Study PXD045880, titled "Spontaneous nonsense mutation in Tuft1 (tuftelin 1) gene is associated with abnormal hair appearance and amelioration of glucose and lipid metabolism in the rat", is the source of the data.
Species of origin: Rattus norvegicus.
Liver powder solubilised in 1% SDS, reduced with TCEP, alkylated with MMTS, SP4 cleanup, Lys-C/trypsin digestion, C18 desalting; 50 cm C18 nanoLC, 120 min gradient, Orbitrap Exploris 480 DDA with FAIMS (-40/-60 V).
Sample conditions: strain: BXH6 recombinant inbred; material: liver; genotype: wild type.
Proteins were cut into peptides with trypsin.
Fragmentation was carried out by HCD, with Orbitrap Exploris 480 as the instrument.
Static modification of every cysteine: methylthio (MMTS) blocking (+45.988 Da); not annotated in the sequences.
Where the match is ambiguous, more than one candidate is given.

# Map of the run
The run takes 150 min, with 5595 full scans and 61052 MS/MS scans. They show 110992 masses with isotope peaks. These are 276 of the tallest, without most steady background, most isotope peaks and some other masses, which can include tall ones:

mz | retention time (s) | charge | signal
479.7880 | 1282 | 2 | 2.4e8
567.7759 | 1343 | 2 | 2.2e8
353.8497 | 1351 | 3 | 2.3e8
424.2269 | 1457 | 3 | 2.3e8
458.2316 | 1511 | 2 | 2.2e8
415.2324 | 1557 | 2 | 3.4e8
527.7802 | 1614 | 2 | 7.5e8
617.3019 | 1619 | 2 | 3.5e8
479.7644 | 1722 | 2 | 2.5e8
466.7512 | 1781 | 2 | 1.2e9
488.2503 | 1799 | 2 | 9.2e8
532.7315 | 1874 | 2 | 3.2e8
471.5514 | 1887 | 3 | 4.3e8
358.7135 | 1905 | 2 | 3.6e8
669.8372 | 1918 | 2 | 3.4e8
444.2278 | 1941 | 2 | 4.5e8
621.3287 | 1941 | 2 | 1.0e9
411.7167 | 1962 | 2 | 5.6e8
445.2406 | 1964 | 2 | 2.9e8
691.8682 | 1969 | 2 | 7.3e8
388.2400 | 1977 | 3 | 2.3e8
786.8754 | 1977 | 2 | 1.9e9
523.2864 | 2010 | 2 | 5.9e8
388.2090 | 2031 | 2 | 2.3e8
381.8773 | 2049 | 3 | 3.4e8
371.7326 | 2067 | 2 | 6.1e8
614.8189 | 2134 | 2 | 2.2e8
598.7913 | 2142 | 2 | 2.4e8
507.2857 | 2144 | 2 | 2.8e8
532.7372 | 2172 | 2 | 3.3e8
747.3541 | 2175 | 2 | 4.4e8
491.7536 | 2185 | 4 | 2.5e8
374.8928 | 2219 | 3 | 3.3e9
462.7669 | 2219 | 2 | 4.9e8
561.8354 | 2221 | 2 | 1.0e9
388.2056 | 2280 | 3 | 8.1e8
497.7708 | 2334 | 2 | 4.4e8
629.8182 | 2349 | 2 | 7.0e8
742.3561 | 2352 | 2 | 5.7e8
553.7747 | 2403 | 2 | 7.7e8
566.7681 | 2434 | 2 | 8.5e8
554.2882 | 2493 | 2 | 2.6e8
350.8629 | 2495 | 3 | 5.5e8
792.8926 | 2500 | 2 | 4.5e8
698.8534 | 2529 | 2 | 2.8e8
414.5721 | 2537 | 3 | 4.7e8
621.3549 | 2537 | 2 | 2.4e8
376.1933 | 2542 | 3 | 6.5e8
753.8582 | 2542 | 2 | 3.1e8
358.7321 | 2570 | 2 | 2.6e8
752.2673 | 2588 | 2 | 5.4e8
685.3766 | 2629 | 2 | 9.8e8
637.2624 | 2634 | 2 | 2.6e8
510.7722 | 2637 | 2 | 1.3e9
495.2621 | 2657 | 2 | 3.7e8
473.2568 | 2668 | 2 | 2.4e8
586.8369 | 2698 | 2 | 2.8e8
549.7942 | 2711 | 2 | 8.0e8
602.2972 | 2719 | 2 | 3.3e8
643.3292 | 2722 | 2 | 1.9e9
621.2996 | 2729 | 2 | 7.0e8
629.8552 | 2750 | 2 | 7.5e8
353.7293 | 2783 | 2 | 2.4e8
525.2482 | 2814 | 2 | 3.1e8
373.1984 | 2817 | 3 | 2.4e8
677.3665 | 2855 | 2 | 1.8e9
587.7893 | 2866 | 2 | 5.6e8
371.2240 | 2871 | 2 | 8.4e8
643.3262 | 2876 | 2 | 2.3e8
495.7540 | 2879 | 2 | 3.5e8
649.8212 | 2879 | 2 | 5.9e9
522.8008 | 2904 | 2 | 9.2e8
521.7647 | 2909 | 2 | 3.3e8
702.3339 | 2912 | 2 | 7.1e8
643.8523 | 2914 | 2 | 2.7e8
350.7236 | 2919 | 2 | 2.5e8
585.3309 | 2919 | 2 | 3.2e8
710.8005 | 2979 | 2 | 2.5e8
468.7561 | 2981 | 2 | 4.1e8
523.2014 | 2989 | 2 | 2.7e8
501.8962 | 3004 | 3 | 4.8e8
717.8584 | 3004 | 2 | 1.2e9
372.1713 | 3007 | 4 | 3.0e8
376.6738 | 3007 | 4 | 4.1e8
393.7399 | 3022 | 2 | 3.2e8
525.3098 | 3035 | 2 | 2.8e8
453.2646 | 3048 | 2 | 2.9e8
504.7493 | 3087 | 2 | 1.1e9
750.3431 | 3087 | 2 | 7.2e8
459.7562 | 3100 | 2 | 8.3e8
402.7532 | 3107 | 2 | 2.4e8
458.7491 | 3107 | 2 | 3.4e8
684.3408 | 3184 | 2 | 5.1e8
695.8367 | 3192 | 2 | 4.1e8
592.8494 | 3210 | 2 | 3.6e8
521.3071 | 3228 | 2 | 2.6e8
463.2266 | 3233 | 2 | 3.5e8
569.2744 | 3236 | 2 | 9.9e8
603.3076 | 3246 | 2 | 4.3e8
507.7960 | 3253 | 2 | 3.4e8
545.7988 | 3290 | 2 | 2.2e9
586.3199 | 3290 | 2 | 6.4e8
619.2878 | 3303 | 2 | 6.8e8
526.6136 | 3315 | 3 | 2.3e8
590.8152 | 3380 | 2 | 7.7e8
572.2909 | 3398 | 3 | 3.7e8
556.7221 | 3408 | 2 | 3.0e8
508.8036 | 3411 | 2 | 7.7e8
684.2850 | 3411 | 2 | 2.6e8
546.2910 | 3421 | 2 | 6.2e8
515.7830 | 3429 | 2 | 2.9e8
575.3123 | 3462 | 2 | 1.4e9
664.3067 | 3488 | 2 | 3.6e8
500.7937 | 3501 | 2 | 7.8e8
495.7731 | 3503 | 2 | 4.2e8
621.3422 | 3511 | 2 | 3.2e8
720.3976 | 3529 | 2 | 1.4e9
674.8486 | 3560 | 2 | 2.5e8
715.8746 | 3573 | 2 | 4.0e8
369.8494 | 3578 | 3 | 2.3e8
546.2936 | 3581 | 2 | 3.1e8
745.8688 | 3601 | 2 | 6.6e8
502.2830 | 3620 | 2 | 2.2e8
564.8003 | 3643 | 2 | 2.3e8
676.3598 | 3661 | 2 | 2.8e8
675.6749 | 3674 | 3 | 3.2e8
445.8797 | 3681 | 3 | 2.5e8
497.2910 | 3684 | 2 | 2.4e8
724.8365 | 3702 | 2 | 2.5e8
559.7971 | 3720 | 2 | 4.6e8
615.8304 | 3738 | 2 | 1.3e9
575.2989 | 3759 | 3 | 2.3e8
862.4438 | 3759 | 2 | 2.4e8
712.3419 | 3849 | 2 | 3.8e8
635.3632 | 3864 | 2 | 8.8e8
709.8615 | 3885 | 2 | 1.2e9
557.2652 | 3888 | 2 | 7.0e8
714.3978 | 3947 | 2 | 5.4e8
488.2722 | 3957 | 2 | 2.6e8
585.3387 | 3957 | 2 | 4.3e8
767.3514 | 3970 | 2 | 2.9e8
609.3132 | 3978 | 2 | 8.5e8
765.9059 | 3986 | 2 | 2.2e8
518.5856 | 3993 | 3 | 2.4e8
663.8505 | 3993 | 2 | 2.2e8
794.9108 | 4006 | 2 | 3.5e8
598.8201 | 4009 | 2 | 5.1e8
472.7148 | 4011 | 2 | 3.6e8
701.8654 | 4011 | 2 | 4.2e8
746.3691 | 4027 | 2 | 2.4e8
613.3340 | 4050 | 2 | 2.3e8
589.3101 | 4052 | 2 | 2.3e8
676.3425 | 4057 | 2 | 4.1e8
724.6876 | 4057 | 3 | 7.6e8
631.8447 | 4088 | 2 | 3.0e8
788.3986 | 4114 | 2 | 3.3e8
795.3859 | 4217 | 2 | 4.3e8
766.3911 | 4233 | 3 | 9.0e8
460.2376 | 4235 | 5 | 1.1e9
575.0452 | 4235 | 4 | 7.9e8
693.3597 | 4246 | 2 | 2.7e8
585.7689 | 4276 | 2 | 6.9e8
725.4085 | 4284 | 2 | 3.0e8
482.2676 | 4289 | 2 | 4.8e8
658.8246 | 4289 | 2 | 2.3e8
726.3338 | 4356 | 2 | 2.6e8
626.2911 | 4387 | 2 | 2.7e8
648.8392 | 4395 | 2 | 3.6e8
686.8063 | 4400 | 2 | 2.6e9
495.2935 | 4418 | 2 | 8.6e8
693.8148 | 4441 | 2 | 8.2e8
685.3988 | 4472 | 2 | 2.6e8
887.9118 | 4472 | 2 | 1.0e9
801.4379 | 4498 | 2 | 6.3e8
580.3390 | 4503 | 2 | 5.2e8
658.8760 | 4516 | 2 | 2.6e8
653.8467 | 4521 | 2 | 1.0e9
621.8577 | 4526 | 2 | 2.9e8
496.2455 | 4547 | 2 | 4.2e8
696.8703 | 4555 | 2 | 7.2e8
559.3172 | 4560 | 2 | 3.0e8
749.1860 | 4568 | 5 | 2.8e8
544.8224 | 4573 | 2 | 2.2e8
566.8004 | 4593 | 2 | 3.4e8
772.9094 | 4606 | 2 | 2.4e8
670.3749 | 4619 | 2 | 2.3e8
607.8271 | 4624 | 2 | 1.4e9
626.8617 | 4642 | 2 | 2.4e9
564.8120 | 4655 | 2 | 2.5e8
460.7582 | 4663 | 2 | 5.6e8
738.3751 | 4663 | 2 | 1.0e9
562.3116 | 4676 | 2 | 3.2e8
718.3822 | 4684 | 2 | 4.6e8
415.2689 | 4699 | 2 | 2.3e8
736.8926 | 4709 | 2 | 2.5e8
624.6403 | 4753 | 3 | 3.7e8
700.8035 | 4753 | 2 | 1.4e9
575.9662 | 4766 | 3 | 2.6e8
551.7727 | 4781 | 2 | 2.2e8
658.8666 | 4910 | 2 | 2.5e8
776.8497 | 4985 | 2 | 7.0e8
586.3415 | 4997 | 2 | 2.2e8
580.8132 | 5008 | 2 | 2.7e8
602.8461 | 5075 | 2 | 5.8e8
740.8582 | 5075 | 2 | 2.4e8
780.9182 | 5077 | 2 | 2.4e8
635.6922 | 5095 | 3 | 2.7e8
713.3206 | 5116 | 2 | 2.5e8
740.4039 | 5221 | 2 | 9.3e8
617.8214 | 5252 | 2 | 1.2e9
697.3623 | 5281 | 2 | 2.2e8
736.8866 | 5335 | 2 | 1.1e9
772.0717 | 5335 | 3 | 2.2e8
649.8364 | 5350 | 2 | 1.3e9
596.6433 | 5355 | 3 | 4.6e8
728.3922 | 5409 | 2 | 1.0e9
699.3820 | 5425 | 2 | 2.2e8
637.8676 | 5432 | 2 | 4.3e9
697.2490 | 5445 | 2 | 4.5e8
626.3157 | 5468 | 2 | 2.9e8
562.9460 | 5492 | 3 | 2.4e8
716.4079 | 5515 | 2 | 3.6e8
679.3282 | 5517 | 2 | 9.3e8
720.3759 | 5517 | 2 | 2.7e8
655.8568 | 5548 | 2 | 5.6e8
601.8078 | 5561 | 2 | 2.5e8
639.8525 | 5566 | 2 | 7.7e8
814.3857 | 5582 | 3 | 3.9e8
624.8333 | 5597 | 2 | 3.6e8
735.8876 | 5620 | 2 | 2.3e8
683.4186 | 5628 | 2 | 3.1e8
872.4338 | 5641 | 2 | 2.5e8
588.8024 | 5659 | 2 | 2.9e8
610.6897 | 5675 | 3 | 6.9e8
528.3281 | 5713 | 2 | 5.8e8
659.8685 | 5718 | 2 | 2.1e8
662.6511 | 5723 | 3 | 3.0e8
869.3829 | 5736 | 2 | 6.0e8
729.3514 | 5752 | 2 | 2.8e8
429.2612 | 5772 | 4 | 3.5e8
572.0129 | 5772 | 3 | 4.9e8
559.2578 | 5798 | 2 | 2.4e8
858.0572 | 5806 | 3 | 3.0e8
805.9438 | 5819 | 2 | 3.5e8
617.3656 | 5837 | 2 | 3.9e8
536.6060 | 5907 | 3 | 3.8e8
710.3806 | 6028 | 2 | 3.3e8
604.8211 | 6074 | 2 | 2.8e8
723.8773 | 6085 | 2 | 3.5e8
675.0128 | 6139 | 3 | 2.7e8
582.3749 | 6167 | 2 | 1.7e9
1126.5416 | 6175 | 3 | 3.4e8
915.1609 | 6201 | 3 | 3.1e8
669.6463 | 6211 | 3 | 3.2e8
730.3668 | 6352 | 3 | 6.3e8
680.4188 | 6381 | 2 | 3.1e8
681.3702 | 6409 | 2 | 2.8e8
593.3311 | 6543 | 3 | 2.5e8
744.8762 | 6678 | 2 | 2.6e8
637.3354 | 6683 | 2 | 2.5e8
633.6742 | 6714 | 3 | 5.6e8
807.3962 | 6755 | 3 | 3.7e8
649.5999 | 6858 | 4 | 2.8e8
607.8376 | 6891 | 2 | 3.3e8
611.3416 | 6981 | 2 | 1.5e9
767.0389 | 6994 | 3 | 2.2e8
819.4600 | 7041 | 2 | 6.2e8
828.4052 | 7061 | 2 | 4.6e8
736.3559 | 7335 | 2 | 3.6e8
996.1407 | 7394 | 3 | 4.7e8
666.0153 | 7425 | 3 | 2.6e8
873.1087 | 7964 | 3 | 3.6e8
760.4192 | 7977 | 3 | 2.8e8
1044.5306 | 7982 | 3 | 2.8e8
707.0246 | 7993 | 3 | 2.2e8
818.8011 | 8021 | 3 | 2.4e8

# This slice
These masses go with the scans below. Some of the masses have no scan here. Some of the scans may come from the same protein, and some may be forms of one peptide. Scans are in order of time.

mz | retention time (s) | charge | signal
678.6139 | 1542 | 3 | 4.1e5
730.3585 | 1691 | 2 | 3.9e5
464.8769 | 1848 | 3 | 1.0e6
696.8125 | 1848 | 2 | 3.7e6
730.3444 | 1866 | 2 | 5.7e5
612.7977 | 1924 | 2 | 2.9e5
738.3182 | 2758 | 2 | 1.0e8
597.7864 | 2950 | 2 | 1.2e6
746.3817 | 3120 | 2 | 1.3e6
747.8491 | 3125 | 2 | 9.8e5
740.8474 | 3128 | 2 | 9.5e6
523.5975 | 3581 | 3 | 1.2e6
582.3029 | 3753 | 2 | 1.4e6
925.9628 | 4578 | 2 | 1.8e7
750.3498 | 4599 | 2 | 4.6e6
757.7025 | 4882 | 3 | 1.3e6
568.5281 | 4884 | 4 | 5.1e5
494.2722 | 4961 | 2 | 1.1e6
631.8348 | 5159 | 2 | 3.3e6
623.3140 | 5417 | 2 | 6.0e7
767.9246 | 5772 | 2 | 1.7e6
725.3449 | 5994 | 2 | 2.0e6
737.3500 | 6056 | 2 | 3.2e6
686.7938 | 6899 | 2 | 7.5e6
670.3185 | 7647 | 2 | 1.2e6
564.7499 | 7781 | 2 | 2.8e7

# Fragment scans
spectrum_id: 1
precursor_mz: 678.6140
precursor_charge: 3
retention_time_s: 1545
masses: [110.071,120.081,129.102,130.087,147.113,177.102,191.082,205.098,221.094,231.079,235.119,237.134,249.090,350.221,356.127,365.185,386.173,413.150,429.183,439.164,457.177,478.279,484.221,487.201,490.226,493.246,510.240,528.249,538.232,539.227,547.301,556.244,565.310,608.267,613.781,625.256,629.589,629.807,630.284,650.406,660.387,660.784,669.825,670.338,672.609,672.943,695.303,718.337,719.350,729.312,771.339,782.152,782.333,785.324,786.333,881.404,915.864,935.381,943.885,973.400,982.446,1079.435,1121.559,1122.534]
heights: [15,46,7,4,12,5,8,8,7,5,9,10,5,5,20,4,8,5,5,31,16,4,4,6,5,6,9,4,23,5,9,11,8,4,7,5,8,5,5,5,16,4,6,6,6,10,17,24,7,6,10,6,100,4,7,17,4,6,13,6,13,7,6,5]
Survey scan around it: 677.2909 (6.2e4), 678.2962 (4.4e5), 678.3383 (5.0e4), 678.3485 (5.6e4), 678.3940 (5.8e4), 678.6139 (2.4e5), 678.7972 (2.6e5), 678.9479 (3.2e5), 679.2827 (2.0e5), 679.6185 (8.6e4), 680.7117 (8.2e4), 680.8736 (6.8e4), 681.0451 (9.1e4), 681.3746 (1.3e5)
Peptide call: FGEENHAFESDGSHNNDK 99%
Identified fragments:
147.113,y1
490.226,y4
771.339,y7
386.173,y7 2+
973.400,y9
487.201,y9 2+
625.256,y11 2+
660.784,y12 2+
729.312,y13 2+
786.333,y14 2+
943.885,y17 2+
629.589,y17 3+
205.098,b2
785.324,b7
129.102,y1-H2O
130.087,y1-NH3
935.381,y17-NH3 2+
177.102,a2
672.609,precursor-H2O 3+
672.943,precursor-NH3 3+
110.071,Imm-H
120.081,Imm-F

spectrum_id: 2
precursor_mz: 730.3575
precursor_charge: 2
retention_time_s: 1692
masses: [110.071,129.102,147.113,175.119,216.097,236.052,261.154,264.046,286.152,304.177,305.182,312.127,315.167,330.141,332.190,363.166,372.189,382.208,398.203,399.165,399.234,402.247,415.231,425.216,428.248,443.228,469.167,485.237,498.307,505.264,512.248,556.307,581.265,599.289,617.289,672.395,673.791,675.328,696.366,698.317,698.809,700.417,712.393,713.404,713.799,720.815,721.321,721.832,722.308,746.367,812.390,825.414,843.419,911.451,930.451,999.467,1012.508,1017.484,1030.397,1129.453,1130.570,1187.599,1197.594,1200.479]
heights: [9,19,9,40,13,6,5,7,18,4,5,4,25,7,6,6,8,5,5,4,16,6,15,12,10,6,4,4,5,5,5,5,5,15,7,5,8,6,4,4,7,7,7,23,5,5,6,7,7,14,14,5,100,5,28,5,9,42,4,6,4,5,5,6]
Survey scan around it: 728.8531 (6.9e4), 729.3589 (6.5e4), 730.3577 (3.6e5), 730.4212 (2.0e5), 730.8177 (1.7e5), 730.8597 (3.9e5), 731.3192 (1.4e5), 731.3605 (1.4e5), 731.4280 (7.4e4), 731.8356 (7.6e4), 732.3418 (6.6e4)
Peptide call: ASGGGLSSPPGSAEASK 99%
Identified fragments:
147.113,y1
305.182,y3
505.264,y5
746.367,y8
843.419,y9
930.451,y10
1017.484,y11
1130.570,y12
1187.599,y13
216.097,b3
330.141,b5
443.228,b6
617.289,b8
129.102,y1-H2O
825.414,y9-H2O
999.467,y11-H2O
312.127,b5-H2O
425.216,b6-H2O
512.248,b7-H2O
415.231,a6
315.167,int. GGLS

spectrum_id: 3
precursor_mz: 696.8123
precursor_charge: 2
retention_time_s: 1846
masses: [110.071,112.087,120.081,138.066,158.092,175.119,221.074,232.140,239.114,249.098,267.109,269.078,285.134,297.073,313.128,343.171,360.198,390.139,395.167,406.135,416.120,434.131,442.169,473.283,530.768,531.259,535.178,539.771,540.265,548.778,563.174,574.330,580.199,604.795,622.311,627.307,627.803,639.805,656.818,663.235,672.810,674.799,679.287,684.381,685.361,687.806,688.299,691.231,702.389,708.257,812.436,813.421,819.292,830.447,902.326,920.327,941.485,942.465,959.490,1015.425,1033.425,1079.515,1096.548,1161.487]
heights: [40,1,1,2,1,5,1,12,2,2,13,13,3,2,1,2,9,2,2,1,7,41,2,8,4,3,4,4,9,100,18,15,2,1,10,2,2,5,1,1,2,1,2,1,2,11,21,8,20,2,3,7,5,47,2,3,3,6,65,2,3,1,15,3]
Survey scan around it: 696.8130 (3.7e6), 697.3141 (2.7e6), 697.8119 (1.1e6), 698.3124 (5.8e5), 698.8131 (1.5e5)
Peptide call: CFHEQQTLQGR 99%
Identified fragments:
175.119,y1
232.140,y2
360.198,y3
473.283,y4
574.330,y5
702.389,y6
830.447,y7
959.490,y8
1096.548,y9
548.778,y9 2+
622.311,y10 2+
297.073,b2
434.131,b3
563.174,b4
691.231,b5
819.292,b6
1033.425,b8
1161.487,b9
158.092,y1-NH3
343.171,y3-NH3
684.381,y6-H2O
685.361,y6-NH3
812.436,y7-H2O
813.421,y7-NH3
941.485,y8-H2O
942.465,y8-NH3
1079.515,y9-NH3
539.771,y9-H2O 2+
540.265,y9-NH3 2+
416.120,b3-H2O
902.326,b7-H2O
269.078,a2
406.135,a3
535.178,a4
663.235,a5
687.806,precursor-H2O 2+
688.299,precursor-NH3 2+
239.114,int. HE-CO
249.098,int. HE-H2O
267.109,int. HE
285.134,int. FH
395.167,int. HEQ
110.071,Imm-H
112.087,Imm-R-NH3
120.081,Imm-F

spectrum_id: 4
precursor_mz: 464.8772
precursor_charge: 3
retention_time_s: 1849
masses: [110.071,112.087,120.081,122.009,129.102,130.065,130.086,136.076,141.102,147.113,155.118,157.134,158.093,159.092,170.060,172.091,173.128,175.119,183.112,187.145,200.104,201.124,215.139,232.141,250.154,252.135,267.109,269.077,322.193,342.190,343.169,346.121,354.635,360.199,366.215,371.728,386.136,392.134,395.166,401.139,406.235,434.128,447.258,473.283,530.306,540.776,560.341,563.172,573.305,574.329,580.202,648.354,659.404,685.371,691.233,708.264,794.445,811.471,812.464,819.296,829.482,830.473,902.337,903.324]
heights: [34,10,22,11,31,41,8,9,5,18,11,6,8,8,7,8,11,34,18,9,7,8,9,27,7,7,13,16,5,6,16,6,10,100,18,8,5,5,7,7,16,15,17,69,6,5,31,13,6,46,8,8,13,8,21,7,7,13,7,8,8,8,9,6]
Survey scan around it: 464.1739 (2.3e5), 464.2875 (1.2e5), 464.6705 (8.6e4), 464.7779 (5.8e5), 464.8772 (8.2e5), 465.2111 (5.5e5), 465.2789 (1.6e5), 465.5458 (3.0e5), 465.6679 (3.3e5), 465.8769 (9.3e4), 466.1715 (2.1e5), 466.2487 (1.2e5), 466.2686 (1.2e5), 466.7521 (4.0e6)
The same neutral mass as scan 3, in a different charge state and at about the same time. The peaks in common include scan 3's b4, b5, b6, y1, y2, y3, y4 and y5.
Peptide call: CFHEQQTLQGR 99%
Identified fragments:
175.119,y1
232.141,y2
360.199,y3
473.283,y4
574.329,y5
434.128,b3
563.172,b4
691.233,b5
346.121,b5 2+
819.296,b6
158.093,y1-NH3
342.190,y3-H2O
343.169,y3-NH3
172.091,y3-NH3 2+
685.371,y6-NH3
401.139,b6-H2O 2+
902.337,b7-H2O
903.324,b7-NH3
122.009,a1
269.077,a2
187.145,int. TL-CO
215.139,int. TL
267.109,int. HE
395.166,int. HEQ
110.071,Imm-H
112.087,Imm-R-NH3
120.081,Imm-F

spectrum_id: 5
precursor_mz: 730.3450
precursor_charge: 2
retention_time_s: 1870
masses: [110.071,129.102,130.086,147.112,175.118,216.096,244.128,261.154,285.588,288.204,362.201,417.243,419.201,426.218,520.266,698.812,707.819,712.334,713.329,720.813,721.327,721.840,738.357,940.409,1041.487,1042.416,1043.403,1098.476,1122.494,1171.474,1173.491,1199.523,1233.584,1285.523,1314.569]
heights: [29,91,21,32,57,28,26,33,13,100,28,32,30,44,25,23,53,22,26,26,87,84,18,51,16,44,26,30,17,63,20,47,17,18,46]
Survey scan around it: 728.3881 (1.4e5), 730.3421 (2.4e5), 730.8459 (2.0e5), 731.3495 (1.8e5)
Peptide call: RFDGYVSDSATNK 99%
Identified fragments:
147.112,y1
261.154,y2
362.201,y3
520.266,y5
1041.487,y10
419.201,b3
738.357,b6
940.409,b8
1098.476,b10
1199.523,b11
129.102,y1-H2O
130.086,y1-NH3
244.128,y2-NH3
721.327,precursor-H2O 2+

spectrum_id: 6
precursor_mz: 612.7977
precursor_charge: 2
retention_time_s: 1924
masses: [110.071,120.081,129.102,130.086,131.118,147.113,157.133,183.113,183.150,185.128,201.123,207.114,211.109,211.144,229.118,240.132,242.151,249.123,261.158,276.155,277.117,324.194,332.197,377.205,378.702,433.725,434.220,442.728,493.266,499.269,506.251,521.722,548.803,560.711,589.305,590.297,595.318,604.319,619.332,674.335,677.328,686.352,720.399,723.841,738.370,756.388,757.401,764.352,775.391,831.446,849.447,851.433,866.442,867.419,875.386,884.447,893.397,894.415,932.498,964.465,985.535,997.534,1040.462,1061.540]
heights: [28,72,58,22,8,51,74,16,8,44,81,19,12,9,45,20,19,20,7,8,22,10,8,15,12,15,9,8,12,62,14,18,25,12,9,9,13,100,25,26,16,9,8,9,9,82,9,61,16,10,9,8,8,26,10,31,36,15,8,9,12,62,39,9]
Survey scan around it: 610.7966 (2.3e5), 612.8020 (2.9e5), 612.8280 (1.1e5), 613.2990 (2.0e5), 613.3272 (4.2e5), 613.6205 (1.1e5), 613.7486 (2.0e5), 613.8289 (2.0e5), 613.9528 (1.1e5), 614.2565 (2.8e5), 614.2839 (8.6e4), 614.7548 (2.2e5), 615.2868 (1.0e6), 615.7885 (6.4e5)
Peptide call: ALFESSTNNNK 99%
Identified fragments:
147.113,y1
261.158,y2
590.297,y5
677.328,y6
764.352,y7
893.397,y8
1040.462,y9
185.128,b2
332.197,b3
129.102,y1-H2O
130.086,y1-NH3
875.386,y8-H2O
157.133,a2
120.081,Imm-F

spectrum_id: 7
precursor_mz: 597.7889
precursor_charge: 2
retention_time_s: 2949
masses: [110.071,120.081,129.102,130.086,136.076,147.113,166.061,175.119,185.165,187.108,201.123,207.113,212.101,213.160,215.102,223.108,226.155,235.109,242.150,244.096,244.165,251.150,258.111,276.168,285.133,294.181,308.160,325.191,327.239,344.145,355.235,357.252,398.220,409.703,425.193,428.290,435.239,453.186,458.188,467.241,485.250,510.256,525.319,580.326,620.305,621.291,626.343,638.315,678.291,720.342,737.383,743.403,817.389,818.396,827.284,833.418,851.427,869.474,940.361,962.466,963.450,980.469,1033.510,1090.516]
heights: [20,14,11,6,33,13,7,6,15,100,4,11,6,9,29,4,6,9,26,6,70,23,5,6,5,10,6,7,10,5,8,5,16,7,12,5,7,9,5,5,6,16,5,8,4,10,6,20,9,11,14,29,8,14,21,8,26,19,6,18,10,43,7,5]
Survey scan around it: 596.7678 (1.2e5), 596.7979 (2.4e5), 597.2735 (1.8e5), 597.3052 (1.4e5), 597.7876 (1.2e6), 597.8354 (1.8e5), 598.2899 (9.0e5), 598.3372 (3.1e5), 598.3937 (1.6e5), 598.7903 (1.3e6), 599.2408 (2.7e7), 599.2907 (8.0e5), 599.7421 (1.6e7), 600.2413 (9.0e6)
Peptide call: DVENVQSEFK 99%
Identified fragments:
147.113,y1
294.181,y2
510.256,y4
638.315,y5
737.383,y6
851.427,y7
980.469,y8
215.102,b2
344.145,b3
458.188,b4
129.102,y1-H2O
130.086,y1-NH3
276.168,y2-H2O
620.305,y5-H2O
621.291,y5-NH3
833.418,y7-H2O
962.466,y8-H2O
963.450,y8-NH3
187.108,a2
120.081,Imm-F

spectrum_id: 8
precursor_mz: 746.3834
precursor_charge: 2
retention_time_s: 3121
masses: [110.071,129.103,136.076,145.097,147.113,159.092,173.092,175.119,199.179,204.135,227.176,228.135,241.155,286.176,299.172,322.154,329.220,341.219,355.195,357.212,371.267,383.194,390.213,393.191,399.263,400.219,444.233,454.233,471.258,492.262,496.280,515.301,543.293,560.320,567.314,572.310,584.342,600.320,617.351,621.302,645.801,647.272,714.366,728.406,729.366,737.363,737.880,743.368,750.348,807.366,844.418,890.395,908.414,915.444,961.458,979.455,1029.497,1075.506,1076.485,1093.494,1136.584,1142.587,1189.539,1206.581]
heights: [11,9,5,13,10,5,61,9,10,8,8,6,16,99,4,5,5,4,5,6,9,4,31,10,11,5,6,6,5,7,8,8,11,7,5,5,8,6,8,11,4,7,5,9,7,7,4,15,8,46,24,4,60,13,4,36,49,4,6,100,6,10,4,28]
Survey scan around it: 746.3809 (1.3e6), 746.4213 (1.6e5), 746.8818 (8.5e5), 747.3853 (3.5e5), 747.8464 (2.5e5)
Peptide call: TALINATGEEVAM(ox)R 99%
Identified fragments:
175.119,y1
322.154,y2
393.191,y3
492.262,y4
621.302,y5
750.348,y6
807.366,y7
908.414,y8
979.455,y9
1093.494,y10
1206.581,y11
173.092,b2
286.176,b3
399.263,b4
584.342,b6
743.368,y7-CH4SO
844.418,y8-CH4SO
890.395,y8-H2O
1029.497,y10-CH4SO
1142.587,y11-CH4SO
1189.539,y11-NH3
496.280,b5-NH3
567.314,b6-NH3
145.097,a2
371.267,a4
737.363,precursor-H2O 2+
199.179,int. LI-CO
227.176,int. LI
228.135,int. IN
299.172,int. INA
341.219,int. LIN
400.219,int. INAT

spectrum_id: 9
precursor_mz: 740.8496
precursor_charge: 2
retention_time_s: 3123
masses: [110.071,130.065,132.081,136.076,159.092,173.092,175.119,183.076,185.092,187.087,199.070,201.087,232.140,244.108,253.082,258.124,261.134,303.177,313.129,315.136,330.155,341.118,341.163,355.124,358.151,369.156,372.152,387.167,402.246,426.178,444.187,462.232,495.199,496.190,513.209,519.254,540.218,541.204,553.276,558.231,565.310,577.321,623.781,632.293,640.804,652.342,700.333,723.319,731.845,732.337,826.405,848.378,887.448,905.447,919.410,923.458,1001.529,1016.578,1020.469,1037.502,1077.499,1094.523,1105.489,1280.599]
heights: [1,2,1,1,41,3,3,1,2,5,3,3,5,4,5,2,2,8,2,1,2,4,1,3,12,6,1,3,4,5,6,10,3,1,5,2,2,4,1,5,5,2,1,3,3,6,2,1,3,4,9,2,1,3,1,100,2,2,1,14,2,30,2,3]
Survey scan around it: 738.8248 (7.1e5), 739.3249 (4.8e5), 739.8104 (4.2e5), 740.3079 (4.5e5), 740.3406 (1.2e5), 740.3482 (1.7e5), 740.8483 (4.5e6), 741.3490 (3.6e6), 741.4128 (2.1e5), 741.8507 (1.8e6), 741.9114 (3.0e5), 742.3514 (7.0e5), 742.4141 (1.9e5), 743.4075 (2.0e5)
Peptide call: EAWGNPSSSYVAGR 99%
Identified fragments:
175.119,y1
232.140,y2
303.177,y3
402.246,y4
565.310,y5
652.342,y6
826.405,y8
923.458,y9
462.232,y9 2+
1037.502,y10
519.254,y10 2+
1094.523,y11
1280.599,y12
640.804,y12 2+
201.087,b2
387.167,b3
444.187,b4
558.231,b5
905.447,y9-H2O
1020.469,y10-NH3
1077.499,y11-NH3
632.293,y12-NH3 2+
183.076,b2-H2O
369.156,b3-H2O
426.178,b4-H2O
540.218,b5-H2O
541.204,b5-NH3
173.092,a2
731.845,precursor-H2O 2+
732.337,precursor-NH3 2+
185.092,int. PS
244.108,int. WG
258.124,int. AW
358.151,int. WGN
136.076,Imm-Y
159.092,Imm-W

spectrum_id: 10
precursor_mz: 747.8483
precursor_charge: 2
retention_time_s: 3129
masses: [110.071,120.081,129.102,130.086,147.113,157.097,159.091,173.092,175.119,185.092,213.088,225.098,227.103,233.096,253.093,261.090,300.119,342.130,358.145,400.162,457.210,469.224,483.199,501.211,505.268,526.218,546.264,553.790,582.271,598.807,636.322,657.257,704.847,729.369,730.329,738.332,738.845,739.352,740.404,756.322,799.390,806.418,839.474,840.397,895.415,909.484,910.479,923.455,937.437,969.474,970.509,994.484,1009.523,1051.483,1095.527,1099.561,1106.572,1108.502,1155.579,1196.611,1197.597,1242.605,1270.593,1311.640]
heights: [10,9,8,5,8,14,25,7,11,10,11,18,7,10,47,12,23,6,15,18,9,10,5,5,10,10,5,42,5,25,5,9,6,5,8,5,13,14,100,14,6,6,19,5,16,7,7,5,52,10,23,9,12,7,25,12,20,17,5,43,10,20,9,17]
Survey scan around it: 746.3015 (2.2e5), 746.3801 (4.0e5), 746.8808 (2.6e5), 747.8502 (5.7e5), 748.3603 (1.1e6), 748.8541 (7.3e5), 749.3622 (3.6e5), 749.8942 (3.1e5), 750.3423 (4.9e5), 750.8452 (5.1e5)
Peptide call: SHDSVYFLGGAEGR 90%
Identified fragments:
175.119,y1
546.264,y6
806.418,y8
969.474,y9
1155.579,y11
1270.593,y12
225.098,b2
526.218,b5
738.845,precursor-H2O 2+
739.352,precursor-NH3 2+
110.071,Imm-H
120.081,Imm-F

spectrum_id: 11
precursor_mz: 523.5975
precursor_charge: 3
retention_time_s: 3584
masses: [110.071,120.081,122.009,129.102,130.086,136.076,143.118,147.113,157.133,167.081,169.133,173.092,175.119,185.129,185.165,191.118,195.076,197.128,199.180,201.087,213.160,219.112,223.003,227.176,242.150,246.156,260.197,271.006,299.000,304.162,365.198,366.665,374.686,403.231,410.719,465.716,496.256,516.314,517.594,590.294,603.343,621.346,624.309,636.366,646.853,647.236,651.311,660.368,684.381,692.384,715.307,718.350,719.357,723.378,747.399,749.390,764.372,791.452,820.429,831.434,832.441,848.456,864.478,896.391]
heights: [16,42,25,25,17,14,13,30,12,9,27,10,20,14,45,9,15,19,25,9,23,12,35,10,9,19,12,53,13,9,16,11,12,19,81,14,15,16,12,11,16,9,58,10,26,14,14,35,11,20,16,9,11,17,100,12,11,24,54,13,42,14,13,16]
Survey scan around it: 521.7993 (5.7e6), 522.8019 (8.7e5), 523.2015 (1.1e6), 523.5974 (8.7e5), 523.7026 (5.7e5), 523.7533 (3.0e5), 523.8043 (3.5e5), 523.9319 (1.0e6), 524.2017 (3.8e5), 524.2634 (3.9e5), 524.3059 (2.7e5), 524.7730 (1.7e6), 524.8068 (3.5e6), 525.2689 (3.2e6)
Peptide call: EM(ox)GGHHIVALCVLK 90%
Identified fragments:
147.113,y1
260.197,y2
621.346,y5
692.384,y6
791.452,y7
646.853,y12 2+
129.102,y1-H2O
130.086,y1-NH3
647.236,b6-H2O
465.716,b9-H2O 2+
517.594,precursor-H2O 3+
110.071,Imm-H
Likely interfering peptide: CCSGSLVER (2+), giving y1 175.119, b2 299.000, y2 304.162, y3 403.231, y4 516.314, y5 603.343, y6 660.368, y7 747.399, y8 896.391

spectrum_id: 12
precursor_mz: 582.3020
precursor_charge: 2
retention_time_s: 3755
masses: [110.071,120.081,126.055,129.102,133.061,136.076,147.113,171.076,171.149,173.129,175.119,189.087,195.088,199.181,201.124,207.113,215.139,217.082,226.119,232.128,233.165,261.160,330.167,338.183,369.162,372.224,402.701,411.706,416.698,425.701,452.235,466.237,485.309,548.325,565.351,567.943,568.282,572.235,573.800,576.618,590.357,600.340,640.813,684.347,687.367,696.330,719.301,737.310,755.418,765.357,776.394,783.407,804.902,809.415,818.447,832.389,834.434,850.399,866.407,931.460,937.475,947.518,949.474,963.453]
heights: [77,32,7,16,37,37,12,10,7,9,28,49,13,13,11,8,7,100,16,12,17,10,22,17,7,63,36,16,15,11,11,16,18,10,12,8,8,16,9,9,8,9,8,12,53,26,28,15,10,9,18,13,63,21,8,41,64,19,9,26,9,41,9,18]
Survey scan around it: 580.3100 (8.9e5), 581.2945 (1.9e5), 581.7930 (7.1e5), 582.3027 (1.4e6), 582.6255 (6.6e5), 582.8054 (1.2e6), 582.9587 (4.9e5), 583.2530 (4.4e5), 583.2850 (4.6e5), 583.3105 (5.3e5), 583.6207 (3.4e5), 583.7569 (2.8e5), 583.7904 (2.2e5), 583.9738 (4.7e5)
Peptide call: SELFSDLPQK 99%
Identified fragments:
147.113,y1
372.224,y3
485.309,y4
600.340,y5
687.367,y6
834.434,y7
947.518,y8
217.082,b2
330.167,b3
129.102,y1-H2O
189.087,a2
120.081,Imm-F

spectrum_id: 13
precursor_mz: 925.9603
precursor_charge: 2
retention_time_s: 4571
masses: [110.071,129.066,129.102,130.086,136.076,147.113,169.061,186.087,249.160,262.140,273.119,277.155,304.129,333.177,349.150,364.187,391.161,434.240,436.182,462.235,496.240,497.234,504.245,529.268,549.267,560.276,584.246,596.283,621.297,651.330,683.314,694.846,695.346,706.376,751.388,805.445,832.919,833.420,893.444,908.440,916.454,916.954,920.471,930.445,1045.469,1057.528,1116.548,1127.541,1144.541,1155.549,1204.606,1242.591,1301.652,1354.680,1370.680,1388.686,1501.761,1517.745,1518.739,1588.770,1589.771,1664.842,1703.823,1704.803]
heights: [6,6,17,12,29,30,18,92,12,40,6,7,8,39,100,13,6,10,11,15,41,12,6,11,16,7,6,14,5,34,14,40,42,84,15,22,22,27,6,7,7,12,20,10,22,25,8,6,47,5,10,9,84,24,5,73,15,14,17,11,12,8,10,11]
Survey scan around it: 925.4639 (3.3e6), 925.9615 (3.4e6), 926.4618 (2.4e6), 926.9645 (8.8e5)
Peptide call: GQYISPFHDVPIYADK via the M+1 peak 90%
Identified fragments:
147.113,y1
262.140,y2
333.177,y3
496.240,y4
706.376,y6
805.445,y7
920.471,y8
1057.528,y9
529.268,y9 2+
1204.606,y10
1301.652,y11
651.330,y11 2+
1388.686,y12
694.846,y12 2+
1501.761,y13
751.388,y13 2+
1664.842,y14
832.919,y14 2+
186.087,b2
349.150,b3
462.235,b4
549.267,b5
930.445,b8
1045.469,b9
1144.541,b10
621.297,b11 2+
1354.680,b12
1517.745,b13
1588.770,b14
129.102,y1-H2O
130.086,y1-NH3
1370.680,y12-H2O
169.061,b2-NH3
434.240,a4
1116.548,a10
916.454,precursor-H2O 2+
916.954,precursor-NH3 2+
249.160,int. YI-CO
277.155,int. YI
364.187,int. YIS
560.276,int. PIYAD
596.283,int. PFHDV
110.071,Imm-H
136.076,Imm-Y
695.346,y12 2+ iso1
833.420,y14 2+ iso1
1518.739,b13 iso1
1589.771,b14 iso1

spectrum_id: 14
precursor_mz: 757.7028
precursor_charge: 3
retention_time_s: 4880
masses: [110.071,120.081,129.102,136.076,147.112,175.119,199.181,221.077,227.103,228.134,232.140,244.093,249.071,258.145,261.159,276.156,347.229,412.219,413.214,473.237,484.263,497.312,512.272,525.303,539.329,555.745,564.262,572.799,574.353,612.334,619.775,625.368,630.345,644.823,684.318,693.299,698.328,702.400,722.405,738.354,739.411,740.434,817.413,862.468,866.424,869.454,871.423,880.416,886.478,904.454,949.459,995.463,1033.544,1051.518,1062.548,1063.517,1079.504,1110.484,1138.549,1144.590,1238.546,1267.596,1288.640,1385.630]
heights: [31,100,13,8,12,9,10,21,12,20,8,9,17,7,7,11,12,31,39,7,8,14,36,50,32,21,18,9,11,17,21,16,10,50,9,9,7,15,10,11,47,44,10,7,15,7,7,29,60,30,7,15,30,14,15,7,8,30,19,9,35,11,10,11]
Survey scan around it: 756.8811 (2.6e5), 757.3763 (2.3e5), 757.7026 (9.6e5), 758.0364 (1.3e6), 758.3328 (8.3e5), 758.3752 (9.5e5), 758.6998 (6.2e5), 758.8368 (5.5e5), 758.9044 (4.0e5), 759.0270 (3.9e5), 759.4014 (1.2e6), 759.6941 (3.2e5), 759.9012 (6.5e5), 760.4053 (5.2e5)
Peptide call: LNFHPEQEDQFFNLVHEK 99%
Identified fragments:
147.112,y1
276.156,y2
413.214,y3
625.368,y5
739.411,y6
886.478,y7
1033.544,y8
1079.504,y17 2+
228.134,b2
738.354,b6
866.424,b7
995.463,b8
1110.484,b9
555.745,b9 2+
1238.546,b10
619.775,b10 2+
1385.630,b11
693.299,b11 2+
880.416,b14 2+
129.102,y1-H2O
258.145,y2-H2O
869.454,y7-NH3
1144.590,y9-NH3
572.799,y9-NH3 2+
871.423,y14-H2O 2+
227.103,int. PE
244.093,int. DQ
110.071,Imm-H
120.081,Imm-F

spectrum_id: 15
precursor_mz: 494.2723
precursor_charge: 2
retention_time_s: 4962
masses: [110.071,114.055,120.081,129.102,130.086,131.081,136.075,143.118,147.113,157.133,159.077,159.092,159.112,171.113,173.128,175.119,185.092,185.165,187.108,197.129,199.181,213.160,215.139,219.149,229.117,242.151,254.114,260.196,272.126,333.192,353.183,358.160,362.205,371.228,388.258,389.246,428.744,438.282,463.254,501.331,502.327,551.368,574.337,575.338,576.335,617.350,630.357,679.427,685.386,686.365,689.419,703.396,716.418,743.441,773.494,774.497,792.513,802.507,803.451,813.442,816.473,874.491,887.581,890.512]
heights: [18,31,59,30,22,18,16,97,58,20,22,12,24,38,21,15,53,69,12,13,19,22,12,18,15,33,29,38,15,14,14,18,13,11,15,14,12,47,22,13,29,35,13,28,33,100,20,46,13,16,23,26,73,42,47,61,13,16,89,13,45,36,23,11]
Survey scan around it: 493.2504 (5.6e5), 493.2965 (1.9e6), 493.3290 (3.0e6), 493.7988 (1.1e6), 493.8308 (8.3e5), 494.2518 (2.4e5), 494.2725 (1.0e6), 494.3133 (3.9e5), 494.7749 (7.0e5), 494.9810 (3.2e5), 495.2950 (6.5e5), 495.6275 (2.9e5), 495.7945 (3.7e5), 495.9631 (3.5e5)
Peptide call: (ac)-AASVDLELK 99%
Identified fragments:
147.113,y1
260.196,y2
502.327,y4
617.350,y5
716.418,y6
803.451,y7
874.491,y8
114.055,b1
185.092,b2
272.126,b3
129.102,y1-H2O
130.086,y1-NH3
371.228,y3-H2O
428.744,y8-H2O 2+
254.114,b3-H2O
353.183,b4-H2O
358.160,int. DLE

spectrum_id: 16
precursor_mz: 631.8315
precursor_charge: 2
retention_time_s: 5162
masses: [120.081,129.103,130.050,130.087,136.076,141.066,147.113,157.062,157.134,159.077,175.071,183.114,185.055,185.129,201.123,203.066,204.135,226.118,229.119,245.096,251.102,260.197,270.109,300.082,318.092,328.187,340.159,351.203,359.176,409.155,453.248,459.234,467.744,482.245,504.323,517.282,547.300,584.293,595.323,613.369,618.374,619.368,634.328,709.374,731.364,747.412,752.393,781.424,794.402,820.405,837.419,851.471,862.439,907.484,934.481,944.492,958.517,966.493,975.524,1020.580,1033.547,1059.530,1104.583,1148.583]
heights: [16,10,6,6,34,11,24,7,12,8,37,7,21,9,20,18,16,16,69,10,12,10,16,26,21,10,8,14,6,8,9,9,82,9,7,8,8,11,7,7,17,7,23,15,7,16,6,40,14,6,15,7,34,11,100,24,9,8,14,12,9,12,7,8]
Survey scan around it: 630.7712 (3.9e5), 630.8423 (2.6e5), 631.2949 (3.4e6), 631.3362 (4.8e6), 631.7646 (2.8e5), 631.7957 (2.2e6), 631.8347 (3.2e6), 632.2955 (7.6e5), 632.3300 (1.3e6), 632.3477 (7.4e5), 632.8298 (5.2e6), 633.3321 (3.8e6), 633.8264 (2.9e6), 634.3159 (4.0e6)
Peptide call: GTELDLSWVSR 90%
Identified fragments:
547.300,y4
634.328,y5
747.412,y6
862.439,y7
975.524,y8
1104.583,y9
159.077,b2
141.066,b2-H2O
270.109,b3-H2O
Likely interfering peptide: DSDYYNMLLK (2+), giving y1 147.113, b2 203.066, y2 260.197, b3 318.092, y4 504.323, y6 781.424, y7 944.492

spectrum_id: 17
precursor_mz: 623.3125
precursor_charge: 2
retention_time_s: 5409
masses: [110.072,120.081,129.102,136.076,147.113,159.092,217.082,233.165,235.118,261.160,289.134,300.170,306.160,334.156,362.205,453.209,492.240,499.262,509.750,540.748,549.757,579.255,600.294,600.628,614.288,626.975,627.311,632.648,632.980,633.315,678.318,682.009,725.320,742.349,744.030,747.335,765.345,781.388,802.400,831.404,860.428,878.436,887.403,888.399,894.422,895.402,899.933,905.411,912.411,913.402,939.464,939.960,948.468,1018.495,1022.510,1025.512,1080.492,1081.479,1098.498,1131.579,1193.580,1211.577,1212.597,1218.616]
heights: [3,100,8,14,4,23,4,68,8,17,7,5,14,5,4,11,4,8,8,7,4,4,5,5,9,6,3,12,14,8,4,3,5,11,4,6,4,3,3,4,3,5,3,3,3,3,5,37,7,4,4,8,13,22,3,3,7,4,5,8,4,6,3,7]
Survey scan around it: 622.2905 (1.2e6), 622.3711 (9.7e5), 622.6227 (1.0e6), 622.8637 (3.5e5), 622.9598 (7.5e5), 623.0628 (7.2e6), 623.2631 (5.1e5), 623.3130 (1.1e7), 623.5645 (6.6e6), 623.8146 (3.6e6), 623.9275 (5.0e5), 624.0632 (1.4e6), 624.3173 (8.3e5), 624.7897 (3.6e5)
Peptide call: MLINM(ox)QTHNK 75%; or something unlisted 25%
Identified fragments:
147.113,y1
499.262,y4
888.399,y7
129.102,y1-H2O
492.240,y8-H2O 2+
110.072,Imm-H

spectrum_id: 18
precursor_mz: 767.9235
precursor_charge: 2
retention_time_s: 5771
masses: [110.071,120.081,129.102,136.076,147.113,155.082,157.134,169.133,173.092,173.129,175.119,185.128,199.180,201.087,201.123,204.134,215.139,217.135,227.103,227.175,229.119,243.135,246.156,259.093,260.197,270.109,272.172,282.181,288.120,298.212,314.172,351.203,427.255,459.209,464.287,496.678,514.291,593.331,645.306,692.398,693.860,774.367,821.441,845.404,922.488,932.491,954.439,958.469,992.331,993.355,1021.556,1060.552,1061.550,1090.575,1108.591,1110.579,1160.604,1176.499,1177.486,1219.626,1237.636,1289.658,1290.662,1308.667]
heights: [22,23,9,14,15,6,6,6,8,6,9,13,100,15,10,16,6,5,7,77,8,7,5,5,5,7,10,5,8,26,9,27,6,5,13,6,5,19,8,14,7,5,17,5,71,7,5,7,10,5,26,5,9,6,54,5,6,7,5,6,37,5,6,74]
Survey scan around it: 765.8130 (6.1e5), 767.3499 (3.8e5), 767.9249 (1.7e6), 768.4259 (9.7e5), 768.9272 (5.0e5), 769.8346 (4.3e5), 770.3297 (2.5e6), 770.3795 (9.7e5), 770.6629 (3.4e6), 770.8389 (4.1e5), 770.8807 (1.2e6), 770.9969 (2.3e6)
Peptide call: LLAESVTEVEIFGK 99%
Identified fragments:
147.113,y1
204.134,y2
351.203,y3
464.287,y4
593.331,y5
692.398,y6
821.441,y7
922.488,y8
1021.556,y9
1108.591,y10
1237.636,y11
1308.667,y12
227.175,b2
298.212,b3
427.255,b4
514.291,b5
129.102,y1-H2O
1090.575,y10-H2O
1219.626,y11-H2O
1290.662,y12-H2O
199.180,a2
157.134,int. LA-CO
173.092,int. AE-CO
173.129,int. VT-CO
185.128,int. LA
201.087,int. AE
201.123,int. VT
215.139,int. EI-CO
229.119,int. EV
243.135,int. EI
270.109,int. AES-H2O
288.120,int. AES
314.172,int. LAE
459.209,int. TEVE
120.081,Imm-F

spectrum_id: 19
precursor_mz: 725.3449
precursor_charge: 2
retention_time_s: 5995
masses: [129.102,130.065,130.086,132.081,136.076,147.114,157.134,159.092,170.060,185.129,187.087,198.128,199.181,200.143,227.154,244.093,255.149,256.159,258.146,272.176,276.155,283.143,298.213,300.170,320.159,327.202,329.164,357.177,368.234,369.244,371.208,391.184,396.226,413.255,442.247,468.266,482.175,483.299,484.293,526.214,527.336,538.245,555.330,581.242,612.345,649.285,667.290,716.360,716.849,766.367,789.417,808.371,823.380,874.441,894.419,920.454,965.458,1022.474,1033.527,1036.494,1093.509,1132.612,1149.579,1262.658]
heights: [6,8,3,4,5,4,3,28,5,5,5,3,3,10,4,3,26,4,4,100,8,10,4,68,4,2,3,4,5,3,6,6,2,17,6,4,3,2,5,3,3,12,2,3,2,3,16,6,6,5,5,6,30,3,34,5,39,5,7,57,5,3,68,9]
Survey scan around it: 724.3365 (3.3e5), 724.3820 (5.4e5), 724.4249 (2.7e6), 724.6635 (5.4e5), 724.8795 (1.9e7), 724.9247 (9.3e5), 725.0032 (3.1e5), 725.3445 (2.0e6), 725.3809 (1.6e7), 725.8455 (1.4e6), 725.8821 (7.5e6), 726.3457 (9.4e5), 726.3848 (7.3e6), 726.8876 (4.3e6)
Peptide call: QDLADVVQVCEGK 85%; or something unlisted 15%
Identified fragments:
147.114,y1
482.175,y4
581.242,y5
808.371,y7
1022.474,y9
1093.509,y10
244.093,b2
357.177,b3
129.102,y1-H2O
130.086,y1-NH3
538.245,y10-H2O 2+
526.214,b5-NH3

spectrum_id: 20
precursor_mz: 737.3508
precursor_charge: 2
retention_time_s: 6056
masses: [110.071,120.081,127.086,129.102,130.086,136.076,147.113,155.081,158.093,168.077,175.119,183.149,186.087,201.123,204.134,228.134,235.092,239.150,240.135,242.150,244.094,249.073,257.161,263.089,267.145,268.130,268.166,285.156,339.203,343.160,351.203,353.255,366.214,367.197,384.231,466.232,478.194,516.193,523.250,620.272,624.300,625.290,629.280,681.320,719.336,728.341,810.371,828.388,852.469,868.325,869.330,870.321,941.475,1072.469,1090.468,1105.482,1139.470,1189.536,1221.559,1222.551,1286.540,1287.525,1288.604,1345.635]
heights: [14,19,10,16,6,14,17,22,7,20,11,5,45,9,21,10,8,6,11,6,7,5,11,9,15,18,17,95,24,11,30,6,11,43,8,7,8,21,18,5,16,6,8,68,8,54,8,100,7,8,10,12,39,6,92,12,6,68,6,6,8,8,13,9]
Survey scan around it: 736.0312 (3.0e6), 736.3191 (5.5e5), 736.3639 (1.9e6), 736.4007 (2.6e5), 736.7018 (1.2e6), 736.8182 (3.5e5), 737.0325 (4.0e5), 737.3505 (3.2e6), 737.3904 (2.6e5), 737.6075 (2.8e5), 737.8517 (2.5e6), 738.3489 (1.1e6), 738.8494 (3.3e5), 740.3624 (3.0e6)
Peptide call: QGVVCIFGTGDFGK 99%
Identified fragments:
147.113,y1
204.134,y2
351.203,y3
466.232,y4
523.250,y5
624.300,y6
681.320,y7
828.388,y8
941.475,y9
1090.468,y10
1189.536,y11
1288.604,y12
1345.635,y13
186.087,b2
285.156,b3
129.102,y1-H2O
130.086,y1-NH3
810.371,y8-H2O
1072.469,y10-H2O
168.077,b2-H2O
267.145,b3-H2O
268.130,b3-NH3
366.214,b4-H2O
367.197,b4-NH3
516.193,b5-NH3
629.280,b6-NH3
1105.482,b11-H2O
158.093,a2
257.161,a3
728.341,precursor-H2O 2+
235.092,int. CI-CO
249.073,int. VC
263.089,int. CI
120.081,Imm-F

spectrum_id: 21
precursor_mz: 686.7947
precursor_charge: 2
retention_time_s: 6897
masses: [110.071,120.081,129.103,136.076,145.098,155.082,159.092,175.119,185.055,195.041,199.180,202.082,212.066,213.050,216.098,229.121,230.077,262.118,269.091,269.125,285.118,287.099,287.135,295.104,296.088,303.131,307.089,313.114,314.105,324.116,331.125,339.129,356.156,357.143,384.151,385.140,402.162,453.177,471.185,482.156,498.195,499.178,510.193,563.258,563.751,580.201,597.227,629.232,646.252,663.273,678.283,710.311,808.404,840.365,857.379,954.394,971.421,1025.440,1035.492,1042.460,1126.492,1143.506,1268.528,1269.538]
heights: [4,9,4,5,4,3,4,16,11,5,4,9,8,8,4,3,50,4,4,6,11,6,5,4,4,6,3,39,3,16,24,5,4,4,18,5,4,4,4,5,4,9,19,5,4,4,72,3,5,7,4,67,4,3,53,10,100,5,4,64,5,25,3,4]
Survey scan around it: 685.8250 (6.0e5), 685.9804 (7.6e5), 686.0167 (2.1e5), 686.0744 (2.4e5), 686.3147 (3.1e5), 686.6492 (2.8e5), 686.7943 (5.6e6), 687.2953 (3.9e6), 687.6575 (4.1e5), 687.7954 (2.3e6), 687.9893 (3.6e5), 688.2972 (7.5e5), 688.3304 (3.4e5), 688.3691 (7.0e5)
Peptide call: DNTANFLSWCR 99%
Identified fragments:
175.119,y1
324.116,y2
510.193,y3
597.227,y4
710.311,y5
857.379,y6
971.421,y7
1042.460,y8
1143.506,y9
230.077,b2
331.125,b3
402.162,b4
663.273,b6
307.089,y2-NH3
580.201,y4-NH3
954.394,y7-NH3
1025.440,y8-NH3
212.066,b2-H2O
213.050,b2-NH3
313.114,b3-H2O
384.151,b4-H2O
385.140,b4-NH3
498.195,b5-H2O
499.178,b5-NH3
646.252,b6-NH3
202.082,a2
303.131,a3
678.283,precursor-NH3 2+
216.098,int. NT
262.118,int. NF
269.125,int. NTA-H2O
287.135,int. NTA
120.081,Imm-F
159.092,Imm-W

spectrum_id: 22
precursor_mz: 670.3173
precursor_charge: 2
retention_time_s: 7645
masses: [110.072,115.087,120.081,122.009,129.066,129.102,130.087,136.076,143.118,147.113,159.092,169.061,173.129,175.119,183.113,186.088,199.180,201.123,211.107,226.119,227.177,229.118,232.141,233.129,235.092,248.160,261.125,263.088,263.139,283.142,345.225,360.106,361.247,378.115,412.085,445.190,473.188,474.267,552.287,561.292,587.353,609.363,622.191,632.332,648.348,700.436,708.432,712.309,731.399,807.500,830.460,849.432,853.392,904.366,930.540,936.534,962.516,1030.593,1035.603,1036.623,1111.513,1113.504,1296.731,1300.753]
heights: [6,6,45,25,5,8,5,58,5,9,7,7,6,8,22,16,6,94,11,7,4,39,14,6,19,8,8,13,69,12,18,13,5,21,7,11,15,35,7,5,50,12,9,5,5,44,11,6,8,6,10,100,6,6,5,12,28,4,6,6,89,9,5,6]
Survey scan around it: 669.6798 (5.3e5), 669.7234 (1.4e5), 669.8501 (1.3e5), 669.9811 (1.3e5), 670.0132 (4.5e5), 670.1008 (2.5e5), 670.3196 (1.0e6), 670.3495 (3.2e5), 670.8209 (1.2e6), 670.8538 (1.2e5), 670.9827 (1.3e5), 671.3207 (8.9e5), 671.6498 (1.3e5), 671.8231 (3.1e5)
Peptide call: EVCLCLLELGR 99%
Identified fragments:
175.119,y1
232.141,y2
345.225,y3
474.267,y4
587.353,y5
700.436,y6
849.432,y7
962.516,y8
1111.513,y9
229.118,b2
378.115,b3
211.107,b2-H2O
360.106,b3-H2O
473.188,b4-H2O
622.191,b5-H2O
201.123,a2
199.180,int. LL-CO
227.177,int. LL
235.092,int. CL-CO
263.088,int. CL
412.085,int. CLC
Likely interfering peptide: GQESFYPYVEVVFTITK (3+), giving y1 147.113, b2 186.088, y2 248.160, y3 361.247, y5 609.363, y6 708.432, y7 807.500, y9 1035.603

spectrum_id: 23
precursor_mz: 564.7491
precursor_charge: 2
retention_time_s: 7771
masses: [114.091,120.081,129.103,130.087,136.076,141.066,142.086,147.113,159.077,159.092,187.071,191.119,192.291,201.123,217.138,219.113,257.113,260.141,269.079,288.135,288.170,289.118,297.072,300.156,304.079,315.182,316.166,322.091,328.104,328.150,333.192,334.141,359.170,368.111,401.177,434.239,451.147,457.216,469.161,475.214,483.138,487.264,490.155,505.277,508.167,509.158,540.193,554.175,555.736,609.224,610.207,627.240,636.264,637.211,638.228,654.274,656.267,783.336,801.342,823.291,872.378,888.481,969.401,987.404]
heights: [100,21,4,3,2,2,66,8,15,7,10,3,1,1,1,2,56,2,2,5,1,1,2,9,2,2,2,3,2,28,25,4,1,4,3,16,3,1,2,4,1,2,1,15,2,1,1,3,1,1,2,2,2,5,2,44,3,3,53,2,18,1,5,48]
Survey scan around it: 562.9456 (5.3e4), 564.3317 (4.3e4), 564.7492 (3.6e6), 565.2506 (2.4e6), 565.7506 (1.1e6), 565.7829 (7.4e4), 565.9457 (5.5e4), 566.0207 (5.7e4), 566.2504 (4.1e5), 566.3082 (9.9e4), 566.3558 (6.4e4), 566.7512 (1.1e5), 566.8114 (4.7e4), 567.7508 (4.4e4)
Peptide call: (ac)-VDAFCATWK 99%
Identified fragments:
147.113,y1
333.192,y2
434.239,y3
505.277,y4
654.274,y5
801.342,y6
401.177,y6 2+
872.378,y7
987.404,y8
142.086,b1
257.113,b2
328.150,b3
475.214,b4
129.103,y1-H2O
130.087,y1-NH3
315.182,y2-H2O
316.166,y2-NH3
487.264,y4-H2O
636.264,y5-H2O
783.336,y6-H2O
969.401,y8-H2O
114.091,a1
300.156,a3
555.736,precursor-H2O 2+
159.077,int. DA-CO
187.071,int. DA
191.119,int. AF-CO
219.113,int. AF
260.141,int. TW-CO
269.079,int. FC-CO
288.135,int. TW
297.072,int. FC
304.079,int. CAT-H2O
322.091,int. CAT
334.141,int. DAF
359.170,int. ATW
368.111,int. AFC
483.138,int. DAFC
508.167,int. CATW
120.081,Imm-F
159.092,Imm-W

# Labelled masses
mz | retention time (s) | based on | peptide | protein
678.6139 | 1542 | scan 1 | FGEENHAFESDGSHNNDK | Abcb11
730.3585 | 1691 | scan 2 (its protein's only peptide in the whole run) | ASGGGLSSPPGSAEASK | Bin2 (rests on one peptide)
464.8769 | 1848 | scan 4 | CFHEQQTLQGR | Scly
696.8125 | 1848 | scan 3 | CFHEQQTLQGR | Scly
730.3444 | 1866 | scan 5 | RFDGYVSDSATNK | Slc27a1
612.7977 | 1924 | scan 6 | ALFESSTNNNK | Myo6
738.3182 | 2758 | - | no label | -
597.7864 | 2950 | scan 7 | DVENVQSEFK | Trim5
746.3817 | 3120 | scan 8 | TALINATGEEVAM(ox)R | Lmna
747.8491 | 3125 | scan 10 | SHDSVYFLGGAEGR | Phldb2
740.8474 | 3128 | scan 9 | EAWGNPSSSYVAGR | Scly
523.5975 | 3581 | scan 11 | EM(ox)GGHHIVALCVLK | Hprt1
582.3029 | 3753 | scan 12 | SELFSDLPQK | Rars2
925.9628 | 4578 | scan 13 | GQYISPFHDVPIYADK via the M+1 peak | -
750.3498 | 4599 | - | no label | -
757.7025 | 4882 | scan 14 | LNFHPEQEDQFFNLVHEK | Tbrg4
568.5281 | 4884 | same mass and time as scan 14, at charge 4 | LNFHPEQEDQFFNLVHEK | Tbrg4
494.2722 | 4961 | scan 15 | (ac)-AASVDLELK | Pfdn1
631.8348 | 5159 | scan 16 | GTELDLSWVSR | Dera
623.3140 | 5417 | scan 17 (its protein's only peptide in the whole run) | MLINM(ox)QTHNK (uncertain) | Or7e171d, if the peptide is right (rests on one peptide)
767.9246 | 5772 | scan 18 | LLAESVTEVEIFGK | Dync1h1
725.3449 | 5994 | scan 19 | QDLADVVQVCEGK | Dync1h1
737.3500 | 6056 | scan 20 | QGVVCIFGTGDFGK | Steap4
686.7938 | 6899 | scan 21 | DNTANFLSWCR | Gas2
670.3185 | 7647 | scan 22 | EVCLCLLELGR | Gas2
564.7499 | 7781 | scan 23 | (ac)-VDAFCATWK | Fabp7

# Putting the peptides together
- Scans 3, 4 and 9: 2 peptides of Selenocysteine lyase (Scly, Q68FT9). These scans cover residues 44-57 and 101-111 of its 432 residues.
- Scans 18 and 19: 2 peptides of Cytoplasmic dynein 1 heavy chain 1 (Dync1h1, P38650). These scans cover residues 1714-1727 and 4427-4439 of its 4644 residues.
- Scans 21 and 22: 2 peptides of Similar to growth arrest-specific protein 2-mouse (Predicted), isoform CRA_b (Gas2, A6JBH5). These scans cover residues 112-122 and 145-155 of its 314 residues.